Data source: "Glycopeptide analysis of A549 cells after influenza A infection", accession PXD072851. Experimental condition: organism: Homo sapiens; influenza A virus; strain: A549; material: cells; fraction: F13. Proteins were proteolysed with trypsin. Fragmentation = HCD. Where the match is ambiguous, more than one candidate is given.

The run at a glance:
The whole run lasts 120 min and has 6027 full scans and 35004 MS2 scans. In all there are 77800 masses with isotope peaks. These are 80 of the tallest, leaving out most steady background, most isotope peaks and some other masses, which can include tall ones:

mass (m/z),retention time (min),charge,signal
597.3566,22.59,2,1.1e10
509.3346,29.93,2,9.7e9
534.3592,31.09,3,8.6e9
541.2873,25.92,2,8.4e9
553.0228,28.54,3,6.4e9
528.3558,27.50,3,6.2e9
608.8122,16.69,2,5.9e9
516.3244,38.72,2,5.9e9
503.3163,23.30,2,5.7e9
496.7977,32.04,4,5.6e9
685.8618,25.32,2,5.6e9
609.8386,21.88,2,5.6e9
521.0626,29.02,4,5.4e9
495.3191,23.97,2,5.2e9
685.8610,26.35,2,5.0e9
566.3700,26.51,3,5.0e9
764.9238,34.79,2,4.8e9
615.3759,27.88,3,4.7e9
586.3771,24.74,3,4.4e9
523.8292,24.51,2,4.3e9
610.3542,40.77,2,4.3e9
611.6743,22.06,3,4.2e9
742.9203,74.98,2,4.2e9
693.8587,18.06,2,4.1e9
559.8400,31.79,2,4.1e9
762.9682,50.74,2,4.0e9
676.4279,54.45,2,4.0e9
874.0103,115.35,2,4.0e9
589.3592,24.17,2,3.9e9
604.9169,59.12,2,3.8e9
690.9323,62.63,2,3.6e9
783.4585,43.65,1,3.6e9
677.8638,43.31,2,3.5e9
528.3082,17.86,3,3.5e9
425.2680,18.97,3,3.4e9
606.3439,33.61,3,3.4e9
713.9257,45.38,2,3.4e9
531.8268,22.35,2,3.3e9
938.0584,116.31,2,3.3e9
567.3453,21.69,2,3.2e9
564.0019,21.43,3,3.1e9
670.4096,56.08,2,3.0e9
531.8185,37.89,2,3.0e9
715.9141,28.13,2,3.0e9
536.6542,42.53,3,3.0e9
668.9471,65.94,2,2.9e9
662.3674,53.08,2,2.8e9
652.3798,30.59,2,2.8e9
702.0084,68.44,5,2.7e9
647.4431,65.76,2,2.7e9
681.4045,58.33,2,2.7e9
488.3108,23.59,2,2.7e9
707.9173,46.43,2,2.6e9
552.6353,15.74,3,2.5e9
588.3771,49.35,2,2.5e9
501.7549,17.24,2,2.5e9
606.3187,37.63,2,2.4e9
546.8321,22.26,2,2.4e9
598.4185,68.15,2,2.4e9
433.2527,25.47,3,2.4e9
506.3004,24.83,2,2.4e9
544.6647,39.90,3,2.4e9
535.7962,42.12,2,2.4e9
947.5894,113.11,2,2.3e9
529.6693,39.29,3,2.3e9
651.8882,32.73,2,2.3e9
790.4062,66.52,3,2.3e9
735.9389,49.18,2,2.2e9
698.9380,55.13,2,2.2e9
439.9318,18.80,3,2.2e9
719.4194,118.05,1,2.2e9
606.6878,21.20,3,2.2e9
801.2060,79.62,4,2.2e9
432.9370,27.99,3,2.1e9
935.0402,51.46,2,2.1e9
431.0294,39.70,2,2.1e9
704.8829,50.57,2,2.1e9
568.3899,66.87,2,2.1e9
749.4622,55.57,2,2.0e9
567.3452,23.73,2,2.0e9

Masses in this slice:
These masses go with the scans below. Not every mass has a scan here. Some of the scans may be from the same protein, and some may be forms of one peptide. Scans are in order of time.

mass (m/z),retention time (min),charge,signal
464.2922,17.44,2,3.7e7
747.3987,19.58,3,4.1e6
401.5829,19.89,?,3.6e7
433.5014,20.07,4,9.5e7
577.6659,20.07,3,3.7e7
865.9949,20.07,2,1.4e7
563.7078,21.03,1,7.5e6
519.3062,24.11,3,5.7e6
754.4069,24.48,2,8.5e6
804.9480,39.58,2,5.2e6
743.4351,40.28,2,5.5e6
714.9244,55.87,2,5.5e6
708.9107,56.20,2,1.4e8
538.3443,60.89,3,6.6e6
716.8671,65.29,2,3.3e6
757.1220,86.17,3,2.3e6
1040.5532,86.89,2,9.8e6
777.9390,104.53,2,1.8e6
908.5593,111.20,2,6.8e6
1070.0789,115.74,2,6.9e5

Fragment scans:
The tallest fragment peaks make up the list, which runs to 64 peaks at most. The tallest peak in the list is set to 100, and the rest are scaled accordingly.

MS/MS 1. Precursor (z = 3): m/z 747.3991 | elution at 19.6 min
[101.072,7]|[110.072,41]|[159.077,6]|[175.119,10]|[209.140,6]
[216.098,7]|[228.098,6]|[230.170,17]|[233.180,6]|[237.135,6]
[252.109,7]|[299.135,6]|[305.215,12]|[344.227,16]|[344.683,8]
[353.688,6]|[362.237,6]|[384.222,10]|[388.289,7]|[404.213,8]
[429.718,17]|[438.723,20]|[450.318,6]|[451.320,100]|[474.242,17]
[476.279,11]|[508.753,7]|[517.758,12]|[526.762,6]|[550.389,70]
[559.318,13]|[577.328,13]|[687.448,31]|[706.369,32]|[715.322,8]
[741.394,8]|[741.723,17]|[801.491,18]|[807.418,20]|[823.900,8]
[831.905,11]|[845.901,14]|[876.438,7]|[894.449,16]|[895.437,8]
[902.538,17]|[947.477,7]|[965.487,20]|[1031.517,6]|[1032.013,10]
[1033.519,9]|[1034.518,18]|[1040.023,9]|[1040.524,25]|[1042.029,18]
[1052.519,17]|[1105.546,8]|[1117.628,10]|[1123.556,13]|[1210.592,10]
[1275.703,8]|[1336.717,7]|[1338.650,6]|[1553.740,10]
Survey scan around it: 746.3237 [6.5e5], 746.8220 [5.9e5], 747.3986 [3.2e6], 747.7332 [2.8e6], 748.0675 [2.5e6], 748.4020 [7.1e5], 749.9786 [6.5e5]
Marked peaks:
* 451.320 = y1
* 550.389 = y2
* 687.448 = y3
* 344.227 = y3^2
* 801.491 = y4
* 902.538 = y5
* 1117.628 = y7
* 559.318 = y7^2
* 1275.703 = y9
* 362.237 = b1
* 476.279 = b2
* 577.328 = b3
* 706.369 = b4
* 807.418 = b5
* 894.449 = b6
* 965.487 = b7
* 1052.519 = b8
* 1123.556 = b9
* 1210.592 = b10
* 1338.650 = b11
* 1553.740 = b13
* 845.901 = b14^2
* 895.437 = b15^2
* 876.438 = b6-18
* 947.477 = b7-18
* 1034.518 = b8-18
* 1105.546 = b9-18
* 741.394 = precursor-18^3
* 741.723 = precursor-17^3
* 159.077 = int(SA)
* 209.140 = int(HV-28)
* 216.098 = int(NT)
* 237.135 = int(HV)
* 252.109 = int(NH)
* 101.072 = Imm-Q
* 110.072 = Imm-H
* 305.215 = whole tag
Suggested sequence: [TMTpro]-GNTETSASASQTNHVK[TMTpro]
Match probability: 99%
Source protein: Cyclin-dependent kinase 13 (CDK13, Q14004)

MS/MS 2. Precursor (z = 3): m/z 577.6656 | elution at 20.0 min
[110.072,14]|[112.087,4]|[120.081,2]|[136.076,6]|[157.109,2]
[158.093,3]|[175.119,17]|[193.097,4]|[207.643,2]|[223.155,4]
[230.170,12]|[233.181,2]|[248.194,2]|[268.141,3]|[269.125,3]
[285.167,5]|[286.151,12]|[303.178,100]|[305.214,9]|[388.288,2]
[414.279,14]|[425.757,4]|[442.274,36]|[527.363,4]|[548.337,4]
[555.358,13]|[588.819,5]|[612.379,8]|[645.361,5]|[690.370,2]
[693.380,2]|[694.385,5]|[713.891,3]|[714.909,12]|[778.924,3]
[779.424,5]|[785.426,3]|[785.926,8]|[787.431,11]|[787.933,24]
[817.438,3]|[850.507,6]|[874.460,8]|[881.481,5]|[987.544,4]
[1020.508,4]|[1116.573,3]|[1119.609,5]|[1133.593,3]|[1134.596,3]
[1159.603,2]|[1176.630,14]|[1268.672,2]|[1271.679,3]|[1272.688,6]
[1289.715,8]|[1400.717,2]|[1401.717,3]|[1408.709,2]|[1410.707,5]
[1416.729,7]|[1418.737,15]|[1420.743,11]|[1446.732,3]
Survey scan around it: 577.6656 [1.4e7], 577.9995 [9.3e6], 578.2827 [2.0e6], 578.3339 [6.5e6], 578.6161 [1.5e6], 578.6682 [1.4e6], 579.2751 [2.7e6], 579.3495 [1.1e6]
Marked peaks:
* 175.119 = y1
* 303.178 = y2
* 850.507 = y4
* 425.757 = y4^2
* 1119.609 = y7
* 1176.630 = y8
* 588.819 = y8^2
* 1289.715 = y9
* 645.361 = y9^2
* 442.274 = b1
* 555.358 = b2
* 612.379 = b3
* 881.481 = b6
* 714.909 = b8^2
* 157.109 = y1-18
* 158.093 = y1-17
* 285.167 = y2-18
* 286.151 = y2-17
* 1159.603 = y8-17
* 1272.688 = y9-17
* 414.279 = a1
* 527.363 = a2
* 548.337 = int(DK[TMTpro])
* 817.438 = int(PGDK[TMTpro]D)
* 110.072 = Imm-H
* 112.087 = Imm-R-17
* 305.214 = whole tag
Suggested sequence: [TMTpro]-HIGPGDK[TMTpro]DQR
Match probability: 99%
Source protein: Glycine dehydrogenase (decarboxylating), mitochondrial (GLDC, P23378)

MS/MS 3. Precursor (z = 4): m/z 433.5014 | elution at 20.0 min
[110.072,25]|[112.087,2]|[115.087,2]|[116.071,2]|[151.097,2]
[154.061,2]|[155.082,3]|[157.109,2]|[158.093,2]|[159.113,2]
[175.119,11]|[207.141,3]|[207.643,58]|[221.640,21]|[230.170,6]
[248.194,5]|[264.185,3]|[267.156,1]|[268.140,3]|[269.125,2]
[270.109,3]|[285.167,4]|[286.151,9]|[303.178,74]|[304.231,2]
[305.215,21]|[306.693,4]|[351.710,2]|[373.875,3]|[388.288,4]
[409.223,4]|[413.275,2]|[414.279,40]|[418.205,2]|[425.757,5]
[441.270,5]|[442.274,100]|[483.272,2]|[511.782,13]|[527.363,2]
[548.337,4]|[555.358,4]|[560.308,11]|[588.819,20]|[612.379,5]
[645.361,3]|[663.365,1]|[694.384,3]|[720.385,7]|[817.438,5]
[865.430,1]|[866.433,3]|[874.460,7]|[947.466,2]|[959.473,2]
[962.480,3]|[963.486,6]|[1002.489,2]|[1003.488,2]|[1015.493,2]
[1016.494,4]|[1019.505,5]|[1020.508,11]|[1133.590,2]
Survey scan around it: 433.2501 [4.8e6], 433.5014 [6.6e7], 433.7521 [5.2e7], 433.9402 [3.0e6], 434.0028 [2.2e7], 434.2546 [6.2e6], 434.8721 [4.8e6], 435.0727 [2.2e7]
Same neutral mass as scan 2, at another charge and at about the same time. Shared peaks include that scan's b1, b2, b3, y1, y2, y4^2, y8^2 and y9^2.
Marked peaks:
* 175.119 = y1
* 303.178 = y2
* 418.205 = y3
* 425.757 = y4^2
* 483.272 = y5^2
* 511.782 = y6^2
* 560.308 = y7^2
* 373.875 = y7^3
* 588.819 = y8^2
* 645.361 = y9^2
* 442.274 = b1
* 221.640 = b1^2
* 555.358 = b2
* 612.379 = b3
* 306.693 = b3^2
* 157.109 = y1-18
* 158.093 = y1-17
* 285.167 = y2-18
* 286.151 = y2-17
* 414.279 = a1
* 527.363 = a2
* 155.082 = int(GP)
* 270.109 = int(PGD)
* 548.337 = int(DK[TMTpro])
* 663.365 = int(DK[TMTpro]D)
* 720.385 = int(GDK[TMTpro]D)
* 817.438 = int(PGDK[TMTpro]D)
* 110.072 = Imm-H
* 112.087 = Imm-R-17
* 305.215 = whole tag
Suggested sequence: [TMTpro]-HIGPGDK[TMTpro]DQR
Match probability: 99%
Source protein: Glycine dehydrogenase (decarboxylating), mitochondrial (GLDC, P23378)

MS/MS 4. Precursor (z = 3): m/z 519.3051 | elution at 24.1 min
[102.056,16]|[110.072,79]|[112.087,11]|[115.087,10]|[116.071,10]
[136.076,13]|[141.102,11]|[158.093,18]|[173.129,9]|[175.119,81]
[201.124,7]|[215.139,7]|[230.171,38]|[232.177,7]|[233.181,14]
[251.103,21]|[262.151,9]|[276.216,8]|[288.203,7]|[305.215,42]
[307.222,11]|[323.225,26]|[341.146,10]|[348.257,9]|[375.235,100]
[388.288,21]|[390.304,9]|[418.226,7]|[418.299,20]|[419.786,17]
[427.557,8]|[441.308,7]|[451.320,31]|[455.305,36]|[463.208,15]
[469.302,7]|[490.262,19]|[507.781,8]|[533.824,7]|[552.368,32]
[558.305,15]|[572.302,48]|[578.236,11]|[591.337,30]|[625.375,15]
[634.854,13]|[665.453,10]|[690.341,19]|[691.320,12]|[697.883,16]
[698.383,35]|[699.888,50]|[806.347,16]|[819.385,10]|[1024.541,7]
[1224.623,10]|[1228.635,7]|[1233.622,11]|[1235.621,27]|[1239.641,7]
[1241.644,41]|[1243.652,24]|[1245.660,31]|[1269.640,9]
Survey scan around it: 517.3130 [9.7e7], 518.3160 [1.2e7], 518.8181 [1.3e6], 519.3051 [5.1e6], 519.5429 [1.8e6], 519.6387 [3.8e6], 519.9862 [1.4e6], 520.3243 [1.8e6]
Marked peaks:
* 175.119 = y1
* 288.203 = y2
* 375.235 = y3
* 490.262 = y4
* 690.341 = y6
* 819.385 = y7
* 469.302 = b3^2
* 533.824 = b4^2
* 591.337 = b5^2
* 634.854 = b6^2
* 158.093 = y1-17
* 102.056 = Imm-E
* 112.087 = Imm-R-17
* 305.215 = whole tag
Suggested sequence: [TMTpro]-K[TMTpro]EAEDSLR
Match probability: 99%
Source protein: Asparagine--tRNA ligase, cytoplasmic (NARS1, O43776)

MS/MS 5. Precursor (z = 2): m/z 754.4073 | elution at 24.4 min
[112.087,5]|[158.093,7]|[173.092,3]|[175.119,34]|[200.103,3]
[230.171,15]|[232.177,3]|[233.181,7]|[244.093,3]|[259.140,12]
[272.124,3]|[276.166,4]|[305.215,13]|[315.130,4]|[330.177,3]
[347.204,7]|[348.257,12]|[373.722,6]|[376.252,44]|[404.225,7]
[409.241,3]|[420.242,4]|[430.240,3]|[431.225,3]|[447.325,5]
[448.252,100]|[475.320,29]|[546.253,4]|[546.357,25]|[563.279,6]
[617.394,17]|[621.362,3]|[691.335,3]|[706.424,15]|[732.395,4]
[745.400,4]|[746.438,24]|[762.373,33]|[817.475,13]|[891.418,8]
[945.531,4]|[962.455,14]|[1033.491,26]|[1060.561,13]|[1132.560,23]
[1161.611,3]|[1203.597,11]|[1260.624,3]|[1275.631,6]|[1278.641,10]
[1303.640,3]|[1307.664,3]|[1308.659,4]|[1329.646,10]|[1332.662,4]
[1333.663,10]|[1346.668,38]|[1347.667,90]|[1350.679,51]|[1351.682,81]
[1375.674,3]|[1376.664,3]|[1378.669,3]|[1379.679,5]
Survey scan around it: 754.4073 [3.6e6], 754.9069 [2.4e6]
Marked peaks:
* 175.119 = y1
* 276.166 = y2
* 347.204 = y3
* 448.252 = y4
* 563.279 = y5
* 691.335 = y6
* 762.373 = y7
* 891.418 = y8
* 962.455 = y9
* 1033.491 = y10
* 1132.560 = y11
* 376.252 = b1
* 475.320 = b2
* 546.357 = b3
* 617.394 = b4
* 746.438 = b5
* 817.475 = b6
* 945.531 = b7
* 1060.561 = b8
* 1161.611 = b9
* 158.093 = y1-17
* 259.140 = y2-17
* 330.177 = y3-17
* 430.240 = y4-18
* 431.225 = y4-17
* 546.253 = y5-17
* 348.257 = a1
* 447.325 = a2
* 745.400 = precursor-18^2
* 173.092 = int(TA)
* 200.103 = int(AQ)
* 244.093 = int(QD)
* 272.124 = int(AAE)
* 315.130 = int(AQD)
* 112.087 = Imm-R-17
* 305.215 = whole tag
Suggested sequence: [TMTpro]-AVAAEAQDTATR
Match probability: 99%
Source protein: Laminin subunit alpha-5 (LAMA5, O15230)

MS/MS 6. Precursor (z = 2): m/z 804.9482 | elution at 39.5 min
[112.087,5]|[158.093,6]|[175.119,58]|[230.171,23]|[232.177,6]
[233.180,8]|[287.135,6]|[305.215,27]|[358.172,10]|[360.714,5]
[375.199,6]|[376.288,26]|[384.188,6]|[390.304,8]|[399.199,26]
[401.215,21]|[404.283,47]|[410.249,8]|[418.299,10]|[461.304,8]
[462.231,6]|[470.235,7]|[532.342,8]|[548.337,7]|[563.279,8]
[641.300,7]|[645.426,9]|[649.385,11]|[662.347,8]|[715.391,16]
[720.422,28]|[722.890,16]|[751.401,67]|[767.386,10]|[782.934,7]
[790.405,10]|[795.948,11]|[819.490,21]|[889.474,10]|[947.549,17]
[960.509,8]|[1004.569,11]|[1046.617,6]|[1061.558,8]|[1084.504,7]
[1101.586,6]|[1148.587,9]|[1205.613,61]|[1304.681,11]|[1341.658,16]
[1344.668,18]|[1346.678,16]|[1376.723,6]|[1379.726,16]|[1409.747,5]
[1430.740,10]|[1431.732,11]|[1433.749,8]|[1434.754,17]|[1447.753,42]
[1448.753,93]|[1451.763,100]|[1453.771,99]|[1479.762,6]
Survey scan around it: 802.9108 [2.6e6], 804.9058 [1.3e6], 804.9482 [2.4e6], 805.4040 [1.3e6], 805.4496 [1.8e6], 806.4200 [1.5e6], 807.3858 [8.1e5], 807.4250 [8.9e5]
Marked peaks:
* 175.119 = y1
* 375.199 = y3
* 462.231 = y4
* 563.279 = y5
* 662.347 = y6
* 790.405 = y7
* 889.474 = y8
* 960.509 = y9
* 1061.558 = y10
* 1148.587 = y11
* 1205.613 = y12
* 404.283 = b1
* 461.304 = b2
* 548.337 = b3
* 649.385 = b4
* 720.422 = b5
* 819.490 = b6
* 947.549 = b7
* 1046.617 = b8
* 158.093 = y1-17
* 287.135 = y2-17
* 358.172 = y3-17
* 376.288 = a1
* 795.948 = precursor-18^2
* 112.087 = Imm-R-17
* 305.215 = whole tag
Suggested sequence: [TMTpro]-VGSTAVQVTSAER
Match probability: 99%
Source protein: Neurofibromin (NF1, P21359)

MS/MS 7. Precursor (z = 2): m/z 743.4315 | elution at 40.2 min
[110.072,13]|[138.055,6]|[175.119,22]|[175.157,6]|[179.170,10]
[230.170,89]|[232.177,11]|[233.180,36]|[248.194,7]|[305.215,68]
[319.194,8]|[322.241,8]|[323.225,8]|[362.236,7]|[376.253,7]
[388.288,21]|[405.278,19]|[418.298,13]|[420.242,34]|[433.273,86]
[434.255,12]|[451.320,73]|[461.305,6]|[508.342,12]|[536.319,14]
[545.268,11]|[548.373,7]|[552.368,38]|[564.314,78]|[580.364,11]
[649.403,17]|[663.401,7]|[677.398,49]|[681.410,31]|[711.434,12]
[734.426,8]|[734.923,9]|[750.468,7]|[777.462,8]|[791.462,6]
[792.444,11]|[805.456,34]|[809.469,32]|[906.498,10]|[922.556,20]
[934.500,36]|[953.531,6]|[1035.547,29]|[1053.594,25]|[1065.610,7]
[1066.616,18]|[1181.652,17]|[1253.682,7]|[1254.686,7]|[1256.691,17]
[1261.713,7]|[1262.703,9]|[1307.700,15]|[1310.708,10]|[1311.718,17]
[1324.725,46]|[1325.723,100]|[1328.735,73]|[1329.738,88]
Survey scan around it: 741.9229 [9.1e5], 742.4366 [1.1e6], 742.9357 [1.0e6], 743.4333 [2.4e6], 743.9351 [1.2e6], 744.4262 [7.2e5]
Marked peaks:
* 451.320 = y1
* 552.368 = y2
* 681.410 = y3
* 809.469 = y4
* 922.556 = y5
* 1053.594 = y6
* 433.273 = b1
* 564.314 = b2
* 677.398 = b3
* 805.456 = b4
* 934.500 = b5
* 1035.547 = b6
* 663.401 = y3-18
* 791.462 = y4-18
* 792.444 = y4-17
* 405.278 = a1
* 536.319 = a2
* 649.403 = a3
* 777.462 = a4
* 906.498 = a5
* 734.426 = precursor-18^2
* 734.923 = precursor-17^2
* 305.215 = whole tag
Suggested sequence: [TMTpro]-QMIQETK[TMTpro]
Match probability: 99%
Source protein: Laminin subunit alpha-5 (LAMA5, O15230)

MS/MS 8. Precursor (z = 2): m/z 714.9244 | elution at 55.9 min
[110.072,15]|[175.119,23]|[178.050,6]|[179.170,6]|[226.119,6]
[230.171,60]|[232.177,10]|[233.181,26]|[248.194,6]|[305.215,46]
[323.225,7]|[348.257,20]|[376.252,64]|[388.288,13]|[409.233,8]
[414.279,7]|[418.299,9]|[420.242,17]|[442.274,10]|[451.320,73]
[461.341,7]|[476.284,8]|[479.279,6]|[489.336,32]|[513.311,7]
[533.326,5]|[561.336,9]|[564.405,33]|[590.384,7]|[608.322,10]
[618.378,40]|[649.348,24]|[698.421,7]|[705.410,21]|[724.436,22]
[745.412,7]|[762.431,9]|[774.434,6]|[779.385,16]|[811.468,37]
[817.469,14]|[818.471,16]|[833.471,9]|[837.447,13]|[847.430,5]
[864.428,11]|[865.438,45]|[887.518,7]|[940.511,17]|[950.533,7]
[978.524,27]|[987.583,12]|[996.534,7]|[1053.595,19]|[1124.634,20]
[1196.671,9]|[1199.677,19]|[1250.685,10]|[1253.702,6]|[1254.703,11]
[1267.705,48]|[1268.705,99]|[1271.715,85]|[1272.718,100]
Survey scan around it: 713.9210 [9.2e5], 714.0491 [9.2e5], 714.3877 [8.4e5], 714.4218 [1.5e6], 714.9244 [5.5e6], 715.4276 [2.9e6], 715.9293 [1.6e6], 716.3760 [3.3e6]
Marked peaks:
* 451.320 = y1
* 564.405 = y2
* 724.436 = y3
* 811.468 = y4
* 940.511 = y5
* 1053.595 = y6
* 376.252 = b1
* 489.336 = b2
* 618.378 = b3
* 705.410 = b4
* 865.438 = b5
* 978.524 = b6
* 847.430 = b5-18
* 348.257 = a1
* 461.341 = a2
* 590.384 = a3
* 837.447 = a5
* 950.533 = a6
* 305.215 = whole tag
Suggested sequence: [TMTpro]-ALESC[Carbamidomethyl]LK[TMTpro]
Match probability: 75%
Close rivals: [TMTpro]-AIESC[Carbamidomethyl]LK[TMTpro] - 25%
These differ only by I and L, which have the same mass.
Source protein: Neurofibromin (NF1, P21359) (or a close relative)

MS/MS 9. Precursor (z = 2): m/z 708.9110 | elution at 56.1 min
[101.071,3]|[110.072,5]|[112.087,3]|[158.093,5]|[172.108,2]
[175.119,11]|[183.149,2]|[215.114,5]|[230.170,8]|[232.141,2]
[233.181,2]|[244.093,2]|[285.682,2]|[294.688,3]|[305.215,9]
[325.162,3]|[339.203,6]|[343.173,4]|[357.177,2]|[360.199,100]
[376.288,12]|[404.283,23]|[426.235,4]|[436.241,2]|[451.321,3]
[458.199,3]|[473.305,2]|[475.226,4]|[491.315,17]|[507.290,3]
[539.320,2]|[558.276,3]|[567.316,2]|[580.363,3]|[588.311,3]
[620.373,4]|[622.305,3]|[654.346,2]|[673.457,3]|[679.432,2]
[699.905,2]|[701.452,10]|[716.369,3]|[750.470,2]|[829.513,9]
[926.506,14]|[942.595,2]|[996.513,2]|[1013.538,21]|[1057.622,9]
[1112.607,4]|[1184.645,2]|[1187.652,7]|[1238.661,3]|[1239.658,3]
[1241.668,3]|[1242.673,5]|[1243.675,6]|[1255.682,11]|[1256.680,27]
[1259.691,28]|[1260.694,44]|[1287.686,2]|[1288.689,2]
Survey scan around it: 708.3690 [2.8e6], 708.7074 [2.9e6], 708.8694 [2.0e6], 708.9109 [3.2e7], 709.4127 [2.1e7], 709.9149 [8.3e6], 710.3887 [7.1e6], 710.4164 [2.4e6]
Marked peaks:
* 175.119 = y1
* 232.141 = y2
* 360.199 = y4
* 475.226 = y5
* 588.311 = y6
* 716.369 = y7
* 926.506 = y9
* 1013.538 = y10
* 404.283 = b1
* 491.315 = b2
* 701.452 = b4
* 829.513 = b5
* 942.595 = b6
* 1057.622 = b7
* 158.093 = y1-17
* 215.114 = y2-17
* 343.173 = y4-17
* 458.199 = y5-17
* 996.513 = y10-17
* 473.305 = b2-18
* 376.288 = a1
* 673.457 = a4
* 699.905 = precursor-18^2
* 244.093 = int(DGA)
* 339.203 = int(PIQ)
* 357.177 = int(QID)
* 426.235 = int(SPIQ)
* 567.316 = int(PIQID)
* 101.071 = Imm-Q
* 112.087 = Imm-R-17
* 305.215 = whole tag
Suggested sequence: [TMTpro]-VSPIQIDGAGR
Match probability: 99%
Source protein: Torsin-1A-interacting protein 2 (TOR1AIP2, Q8NFQ8)

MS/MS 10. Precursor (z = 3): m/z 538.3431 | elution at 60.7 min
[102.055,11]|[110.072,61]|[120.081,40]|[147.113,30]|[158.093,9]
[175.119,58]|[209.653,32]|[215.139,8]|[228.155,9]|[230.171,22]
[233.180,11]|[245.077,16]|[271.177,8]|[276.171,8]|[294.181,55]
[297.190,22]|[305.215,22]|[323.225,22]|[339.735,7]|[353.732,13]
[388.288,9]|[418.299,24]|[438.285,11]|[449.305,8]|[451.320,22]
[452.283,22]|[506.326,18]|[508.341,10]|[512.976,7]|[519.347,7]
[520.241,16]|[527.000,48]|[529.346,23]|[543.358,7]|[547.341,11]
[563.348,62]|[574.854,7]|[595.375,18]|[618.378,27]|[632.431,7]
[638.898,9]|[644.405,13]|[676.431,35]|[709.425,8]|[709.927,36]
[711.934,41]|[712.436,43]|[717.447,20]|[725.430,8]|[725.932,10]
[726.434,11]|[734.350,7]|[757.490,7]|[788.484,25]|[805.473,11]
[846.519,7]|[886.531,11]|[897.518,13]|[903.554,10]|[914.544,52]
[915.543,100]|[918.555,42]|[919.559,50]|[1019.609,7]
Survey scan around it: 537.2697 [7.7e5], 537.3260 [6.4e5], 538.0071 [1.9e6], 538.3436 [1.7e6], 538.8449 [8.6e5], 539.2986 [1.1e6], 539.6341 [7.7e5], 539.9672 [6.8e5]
Marked peaks: no assignments
Suggested sequence: unknown

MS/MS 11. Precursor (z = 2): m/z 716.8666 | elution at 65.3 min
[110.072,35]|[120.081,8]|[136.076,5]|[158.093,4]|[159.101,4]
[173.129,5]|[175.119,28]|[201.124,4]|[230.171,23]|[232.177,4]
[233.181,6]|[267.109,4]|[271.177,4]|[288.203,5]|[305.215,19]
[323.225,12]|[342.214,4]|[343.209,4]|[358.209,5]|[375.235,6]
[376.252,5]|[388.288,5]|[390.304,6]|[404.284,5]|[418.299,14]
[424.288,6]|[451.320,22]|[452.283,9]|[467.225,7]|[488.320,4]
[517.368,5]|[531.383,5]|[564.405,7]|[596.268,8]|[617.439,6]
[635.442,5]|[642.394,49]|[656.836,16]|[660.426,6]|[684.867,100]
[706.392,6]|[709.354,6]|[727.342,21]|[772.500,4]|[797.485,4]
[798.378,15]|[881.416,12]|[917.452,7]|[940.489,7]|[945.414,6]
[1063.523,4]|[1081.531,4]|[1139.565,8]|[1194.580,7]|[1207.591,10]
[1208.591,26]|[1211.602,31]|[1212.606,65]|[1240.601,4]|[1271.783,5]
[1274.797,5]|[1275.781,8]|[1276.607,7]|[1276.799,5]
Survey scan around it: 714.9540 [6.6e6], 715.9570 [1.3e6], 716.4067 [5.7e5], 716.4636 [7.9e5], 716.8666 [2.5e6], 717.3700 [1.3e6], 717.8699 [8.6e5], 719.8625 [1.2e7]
Marked peaks:
* 175.119 = y1
* 288.203 = y2
* 375.235 = y3
* 488.320 = y4
* 706.392 = y6
* 452.283 = b1
* 727.342 = b3
* 798.378 = b4
* 945.414 = b5
* 158.093 = y1-17
* 271.177 = y2-17
* 358.209 = y3-17
* 642.394 = y6-64
* 917.452 = y8-64
* 881.416 = b5-64
* 1081.531 = b7-64
* 1240.601 = b8-18
* 424.288 = a1
* 684.867 = precursor-64^2
* 120.081 = Imm-F
* 305.215 = whole tag
Suggested sequence: [TMTpro]-FC[Carbamidomethyl]DAM[Oxidation]ISIR
Match probability: 99%
Source protein: Glycine dehydrogenase (decarboxylating), mitochondrial (GLDC, P23378)

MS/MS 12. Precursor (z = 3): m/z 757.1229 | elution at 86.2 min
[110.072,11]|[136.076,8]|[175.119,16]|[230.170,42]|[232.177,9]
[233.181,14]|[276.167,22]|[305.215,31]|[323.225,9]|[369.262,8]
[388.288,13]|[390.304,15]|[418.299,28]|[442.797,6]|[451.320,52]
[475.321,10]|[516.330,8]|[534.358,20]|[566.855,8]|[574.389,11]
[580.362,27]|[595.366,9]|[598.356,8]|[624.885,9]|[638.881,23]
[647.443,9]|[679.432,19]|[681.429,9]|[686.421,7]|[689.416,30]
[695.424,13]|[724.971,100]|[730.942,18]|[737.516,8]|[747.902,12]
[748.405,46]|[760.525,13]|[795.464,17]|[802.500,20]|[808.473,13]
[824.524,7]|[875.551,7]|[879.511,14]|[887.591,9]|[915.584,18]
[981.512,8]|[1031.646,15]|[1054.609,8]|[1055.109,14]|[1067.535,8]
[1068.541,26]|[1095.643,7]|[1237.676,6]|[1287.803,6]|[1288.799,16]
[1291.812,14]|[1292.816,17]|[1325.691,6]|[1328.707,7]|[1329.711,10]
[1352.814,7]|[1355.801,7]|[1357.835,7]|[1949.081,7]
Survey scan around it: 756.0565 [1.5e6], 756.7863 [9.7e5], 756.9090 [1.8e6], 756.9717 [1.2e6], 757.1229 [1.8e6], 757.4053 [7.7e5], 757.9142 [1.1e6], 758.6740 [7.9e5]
Marked peaks:
* 451.320 = y1
* 580.362 = y2
* 679.432 = y3
* 808.473 = y4
* 879.511 = y5
* 737.516 = b1
* 369.262 = b1^2
* 442.797 = b2^2
* 1031.646 = b3
* 516.330 = b3^2
* 566.855 = b4^2
* 595.366 = b5^2
* 638.881 = b6^2
* 695.424 = b7^2
* 730.942 = b8^2
* 795.464 = b9^2
* 686.421 = b7-18^2
* 305.215 = whole tag
Suggested sequence: [TMTpro]-K[TMTpro]FFTGSLAEVEK[TMTpro] picked at isotope +1
Match probability: 99%
Source protein: E3 ubiquitin-protein ligase TRIM32 (TRIM32, Q13049)

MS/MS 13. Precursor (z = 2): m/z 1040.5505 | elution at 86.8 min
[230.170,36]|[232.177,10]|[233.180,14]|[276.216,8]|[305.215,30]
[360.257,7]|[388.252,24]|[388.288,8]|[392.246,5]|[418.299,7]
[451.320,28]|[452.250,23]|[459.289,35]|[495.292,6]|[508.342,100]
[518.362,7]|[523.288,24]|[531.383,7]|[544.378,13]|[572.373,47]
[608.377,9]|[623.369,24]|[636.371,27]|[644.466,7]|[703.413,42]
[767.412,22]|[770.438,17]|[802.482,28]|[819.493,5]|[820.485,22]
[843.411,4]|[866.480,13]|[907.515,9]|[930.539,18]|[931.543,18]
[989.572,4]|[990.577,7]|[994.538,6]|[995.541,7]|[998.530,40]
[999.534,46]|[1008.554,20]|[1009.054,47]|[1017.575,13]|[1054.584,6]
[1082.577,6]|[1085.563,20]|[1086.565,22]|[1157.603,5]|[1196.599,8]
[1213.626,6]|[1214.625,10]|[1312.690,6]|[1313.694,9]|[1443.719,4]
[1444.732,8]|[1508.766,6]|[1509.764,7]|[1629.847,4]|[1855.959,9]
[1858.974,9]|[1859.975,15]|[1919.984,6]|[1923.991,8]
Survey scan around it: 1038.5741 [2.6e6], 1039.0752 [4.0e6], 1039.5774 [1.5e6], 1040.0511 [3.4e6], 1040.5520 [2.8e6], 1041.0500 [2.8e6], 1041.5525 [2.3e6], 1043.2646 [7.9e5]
Marked peaks: no assignments
Suggested sequence: unknown

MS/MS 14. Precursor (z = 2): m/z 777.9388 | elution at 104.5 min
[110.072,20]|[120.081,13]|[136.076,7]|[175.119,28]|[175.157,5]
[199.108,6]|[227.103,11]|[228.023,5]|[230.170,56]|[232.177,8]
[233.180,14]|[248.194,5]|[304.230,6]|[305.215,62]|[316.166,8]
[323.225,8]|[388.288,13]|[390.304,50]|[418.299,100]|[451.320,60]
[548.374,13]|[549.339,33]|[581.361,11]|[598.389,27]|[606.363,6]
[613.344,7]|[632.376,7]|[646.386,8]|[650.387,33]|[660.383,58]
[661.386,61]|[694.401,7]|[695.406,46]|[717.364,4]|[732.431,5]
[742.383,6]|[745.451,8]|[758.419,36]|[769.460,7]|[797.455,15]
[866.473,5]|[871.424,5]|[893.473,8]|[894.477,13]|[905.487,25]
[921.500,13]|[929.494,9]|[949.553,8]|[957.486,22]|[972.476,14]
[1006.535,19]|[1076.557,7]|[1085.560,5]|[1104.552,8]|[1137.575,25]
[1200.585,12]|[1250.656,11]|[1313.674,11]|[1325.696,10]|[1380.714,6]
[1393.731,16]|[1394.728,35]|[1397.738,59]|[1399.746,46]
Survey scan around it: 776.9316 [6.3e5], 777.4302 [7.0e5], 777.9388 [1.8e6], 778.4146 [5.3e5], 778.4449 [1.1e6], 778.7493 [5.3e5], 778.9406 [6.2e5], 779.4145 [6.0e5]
Marked peaks:
* 451.320 = y1
* 598.389 = y2
* 758.419 = y3
* 905.487 = y4
* 1006.535 = y5
* 1137.575 = y6
* 418.299 = b1
* 549.339 = b2
* 650.387 = b3
* 797.455 = b4
* 957.486 = b5
* 1104.552 = b6
* 581.361 = y2-17
* 632.376 = b3-18
* 390.304 = a1
* 769.460 = a4
* 929.494 = a5
* 1076.557 = a6
* 120.081 = Imm-F
* 305.215 = whole tag
Suggested sequence: [TMTpro]-IMTFC[Carbamidomethyl]FK[TMTpro]
Match probability: 99%
Source protein: Neurofibromin (NF1, P21359)

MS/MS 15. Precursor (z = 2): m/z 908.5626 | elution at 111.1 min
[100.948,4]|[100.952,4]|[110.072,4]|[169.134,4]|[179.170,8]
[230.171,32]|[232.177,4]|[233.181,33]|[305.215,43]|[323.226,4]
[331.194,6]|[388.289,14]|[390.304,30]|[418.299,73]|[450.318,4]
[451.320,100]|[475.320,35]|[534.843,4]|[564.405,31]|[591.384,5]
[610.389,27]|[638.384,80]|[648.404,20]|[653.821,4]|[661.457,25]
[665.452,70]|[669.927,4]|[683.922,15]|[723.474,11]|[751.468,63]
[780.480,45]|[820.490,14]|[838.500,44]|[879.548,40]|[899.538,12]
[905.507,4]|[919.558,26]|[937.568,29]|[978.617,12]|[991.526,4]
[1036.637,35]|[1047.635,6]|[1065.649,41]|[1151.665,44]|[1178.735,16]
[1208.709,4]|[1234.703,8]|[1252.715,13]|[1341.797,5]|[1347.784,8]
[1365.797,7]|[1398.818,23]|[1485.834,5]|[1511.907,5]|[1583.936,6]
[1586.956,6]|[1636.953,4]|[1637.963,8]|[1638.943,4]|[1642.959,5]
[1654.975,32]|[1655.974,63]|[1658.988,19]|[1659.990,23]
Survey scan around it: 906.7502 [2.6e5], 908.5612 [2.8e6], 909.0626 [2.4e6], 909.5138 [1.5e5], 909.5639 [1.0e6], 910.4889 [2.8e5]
Marked peaks:
* 451.320 = y1
* 564.405 = y2
* 665.452 = y3
* 780.480 = y4
* 879.548 = y5
* 978.617 = y6
* 1065.649 = y7
* 1178.735 = y8
* 1341.797 = y9
* 1398.818 = y10
* 418.299 = b1
* 475.320 = b2
* 638.384 = b3
* 751.468 = b4
* 838.500 = b5
* 937.568 = b6
* 1036.637 = b7
* 1151.665 = b8
* 1252.715 = b9
* 1365.797 = b10
* 1047.635 = y7-18
* 820.490 = b5-18
* 919.558 = b6-18
* 1234.703 = b9-18
* 1347.784 = b10-18
* 390.304 = a1
* 610.389 = a3
* 723.474 = a4
* 305.215 = whole tag
Suggested sequence: [TMTpro]-LGYISVVDTLK[TMTpro]
Match probability: 99%
Source protein: Ankyrin-3 (ANK3, Q12955) (or a close relative)

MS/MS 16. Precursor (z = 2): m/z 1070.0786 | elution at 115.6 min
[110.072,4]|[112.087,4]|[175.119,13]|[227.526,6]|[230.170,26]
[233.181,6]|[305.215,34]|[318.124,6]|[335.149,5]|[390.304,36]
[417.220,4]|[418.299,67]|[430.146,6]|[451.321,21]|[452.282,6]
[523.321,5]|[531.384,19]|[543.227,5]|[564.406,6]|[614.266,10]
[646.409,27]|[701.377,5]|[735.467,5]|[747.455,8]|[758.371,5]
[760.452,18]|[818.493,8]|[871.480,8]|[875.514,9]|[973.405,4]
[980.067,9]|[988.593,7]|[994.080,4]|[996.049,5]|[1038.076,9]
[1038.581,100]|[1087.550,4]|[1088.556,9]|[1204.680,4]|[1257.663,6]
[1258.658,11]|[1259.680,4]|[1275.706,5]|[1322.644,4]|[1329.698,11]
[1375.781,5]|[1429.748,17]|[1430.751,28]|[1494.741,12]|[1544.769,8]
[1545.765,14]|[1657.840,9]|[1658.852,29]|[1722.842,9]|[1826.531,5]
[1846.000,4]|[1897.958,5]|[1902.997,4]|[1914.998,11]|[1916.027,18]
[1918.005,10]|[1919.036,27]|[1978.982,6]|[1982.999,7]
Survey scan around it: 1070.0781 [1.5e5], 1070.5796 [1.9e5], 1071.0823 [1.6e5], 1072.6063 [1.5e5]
Marked peaks:
* 175.119 = y1
* 335.149 = y2
* 418.299 = b1
* 531.384 = b2
* 646.409 = b3
* 747.455 = b4
* 818.493 = b5
* 875.514 = b6
* 988.593 = b7
* 1204.680 = b9
* 1275.706 = b10
* 318.124 = y2-17
* 701.377 = y6-64
* 871.480 = y8-64
* 1087.550 = y10-64
* 1257.663 = y12-64
* 1429.748 = y14-64
* 1544.769 = y15-64
* 390.304 = a1
* 1038.076 = precursor-64^2
* 112.087 = Imm-R-17
* 305.215 = whole tag
* 1430.751 = y14-64+i
* 1545.765 = y15-64+i
Suggested sequence: [TMTpro]-IIDTAGLSEAVGLLM[Oxidation]C[Carbamidomethyl]R
Match probability: 99%
Source protein: E3 ubiquitin-protein ligase TRIM32 (TRIM32, Q13049)

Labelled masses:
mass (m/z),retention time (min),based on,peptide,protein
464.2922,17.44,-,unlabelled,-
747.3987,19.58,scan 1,[TMTpro]-GNTETSASASQTNHVK[TMTpro],CDK13
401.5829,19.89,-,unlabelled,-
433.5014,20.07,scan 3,[TMTpro]-HIGPGDK[TMTpro]DQR,GLDC
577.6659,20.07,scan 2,[TMTpro]-HIGPGDK[TMTpro]DQR,GLDC
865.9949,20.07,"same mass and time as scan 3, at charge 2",[TMTpro]-HIGPGDK[TMTpro]DQR,GLDC
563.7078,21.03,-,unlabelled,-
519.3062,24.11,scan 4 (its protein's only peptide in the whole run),[TMTpro]-K[TMTpro]EAEDSLR,NARS1 (rests on one peptide)
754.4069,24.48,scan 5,[TMTpro]-AVAAEAQDTATR,LAMA5
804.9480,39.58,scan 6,[TMTpro]-VGSTAVQVTSAER,NF1
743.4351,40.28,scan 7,[TMTpro]-QMIQETK[TMTpro],LAMA5
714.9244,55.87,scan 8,[TMTpro]-ALESC[Carbamidomethyl]LK[TMTpro] (I or L uncertain),NF1 (or a close relative)
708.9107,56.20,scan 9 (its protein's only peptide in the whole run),[TMTpro]-VSPIQIDGAGR,TOR1AIP2 (rests on one peptide)
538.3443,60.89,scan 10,unlabelled,-
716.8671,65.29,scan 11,[TMTpro]-FC[Carbamidomethyl]DAM[Oxidation]ISIR,GLDC
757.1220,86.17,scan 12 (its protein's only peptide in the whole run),[TMTpro]-K[TMTpro]FFTGSLAEVEK[TMTpro] picked at isotope +1,TRIM32 (rests on one peptide)
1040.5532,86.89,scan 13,unlabelled,-
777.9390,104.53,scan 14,[TMTpro]-IMTFC[Carbamidomethyl]FK[TMTpro],NF1
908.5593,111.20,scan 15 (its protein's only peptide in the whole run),[TMTpro]-LGYISVVDTLK[TMTpro],ANK3 (or a close relative) (rests on one peptide)
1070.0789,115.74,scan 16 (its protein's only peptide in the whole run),[TMTpro]-IIDTAGLSEAVGLLM[Oxidation]C[Carbamidomethyl]R,TRIM32 (rests on one peptide)

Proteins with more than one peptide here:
- Scans 2, 3 and 11: 2 peptides of Glycine dehydrogenase (decarboxylating), mitochondrial (GLDC, P23378). These scans cover residues 67-76 and 919-927 of its 1020 residues.
- Scans 5 and 7: 2 peptides of Laminin subunit alpha-5 (LAMA5, O15230). These scans cover residues 2634-2645 and 2849-2855 of its 3695 residues.
- Scans 6, 8 and 14: 3 peptides of Neurofibromin (NF1, P21359). These scans cover residues 1284-1290, 1757-1769 and 2274-2280 of its 2839 residues. 1 of the peptides could also come from a close relative.
- Scans 12 and 16: 2 peptides of E3 ubiquitin-protein ligase TRIM32 (TRIM32, Q13049). These scans cover residues 85-101 and 204-215 of its 653 residues.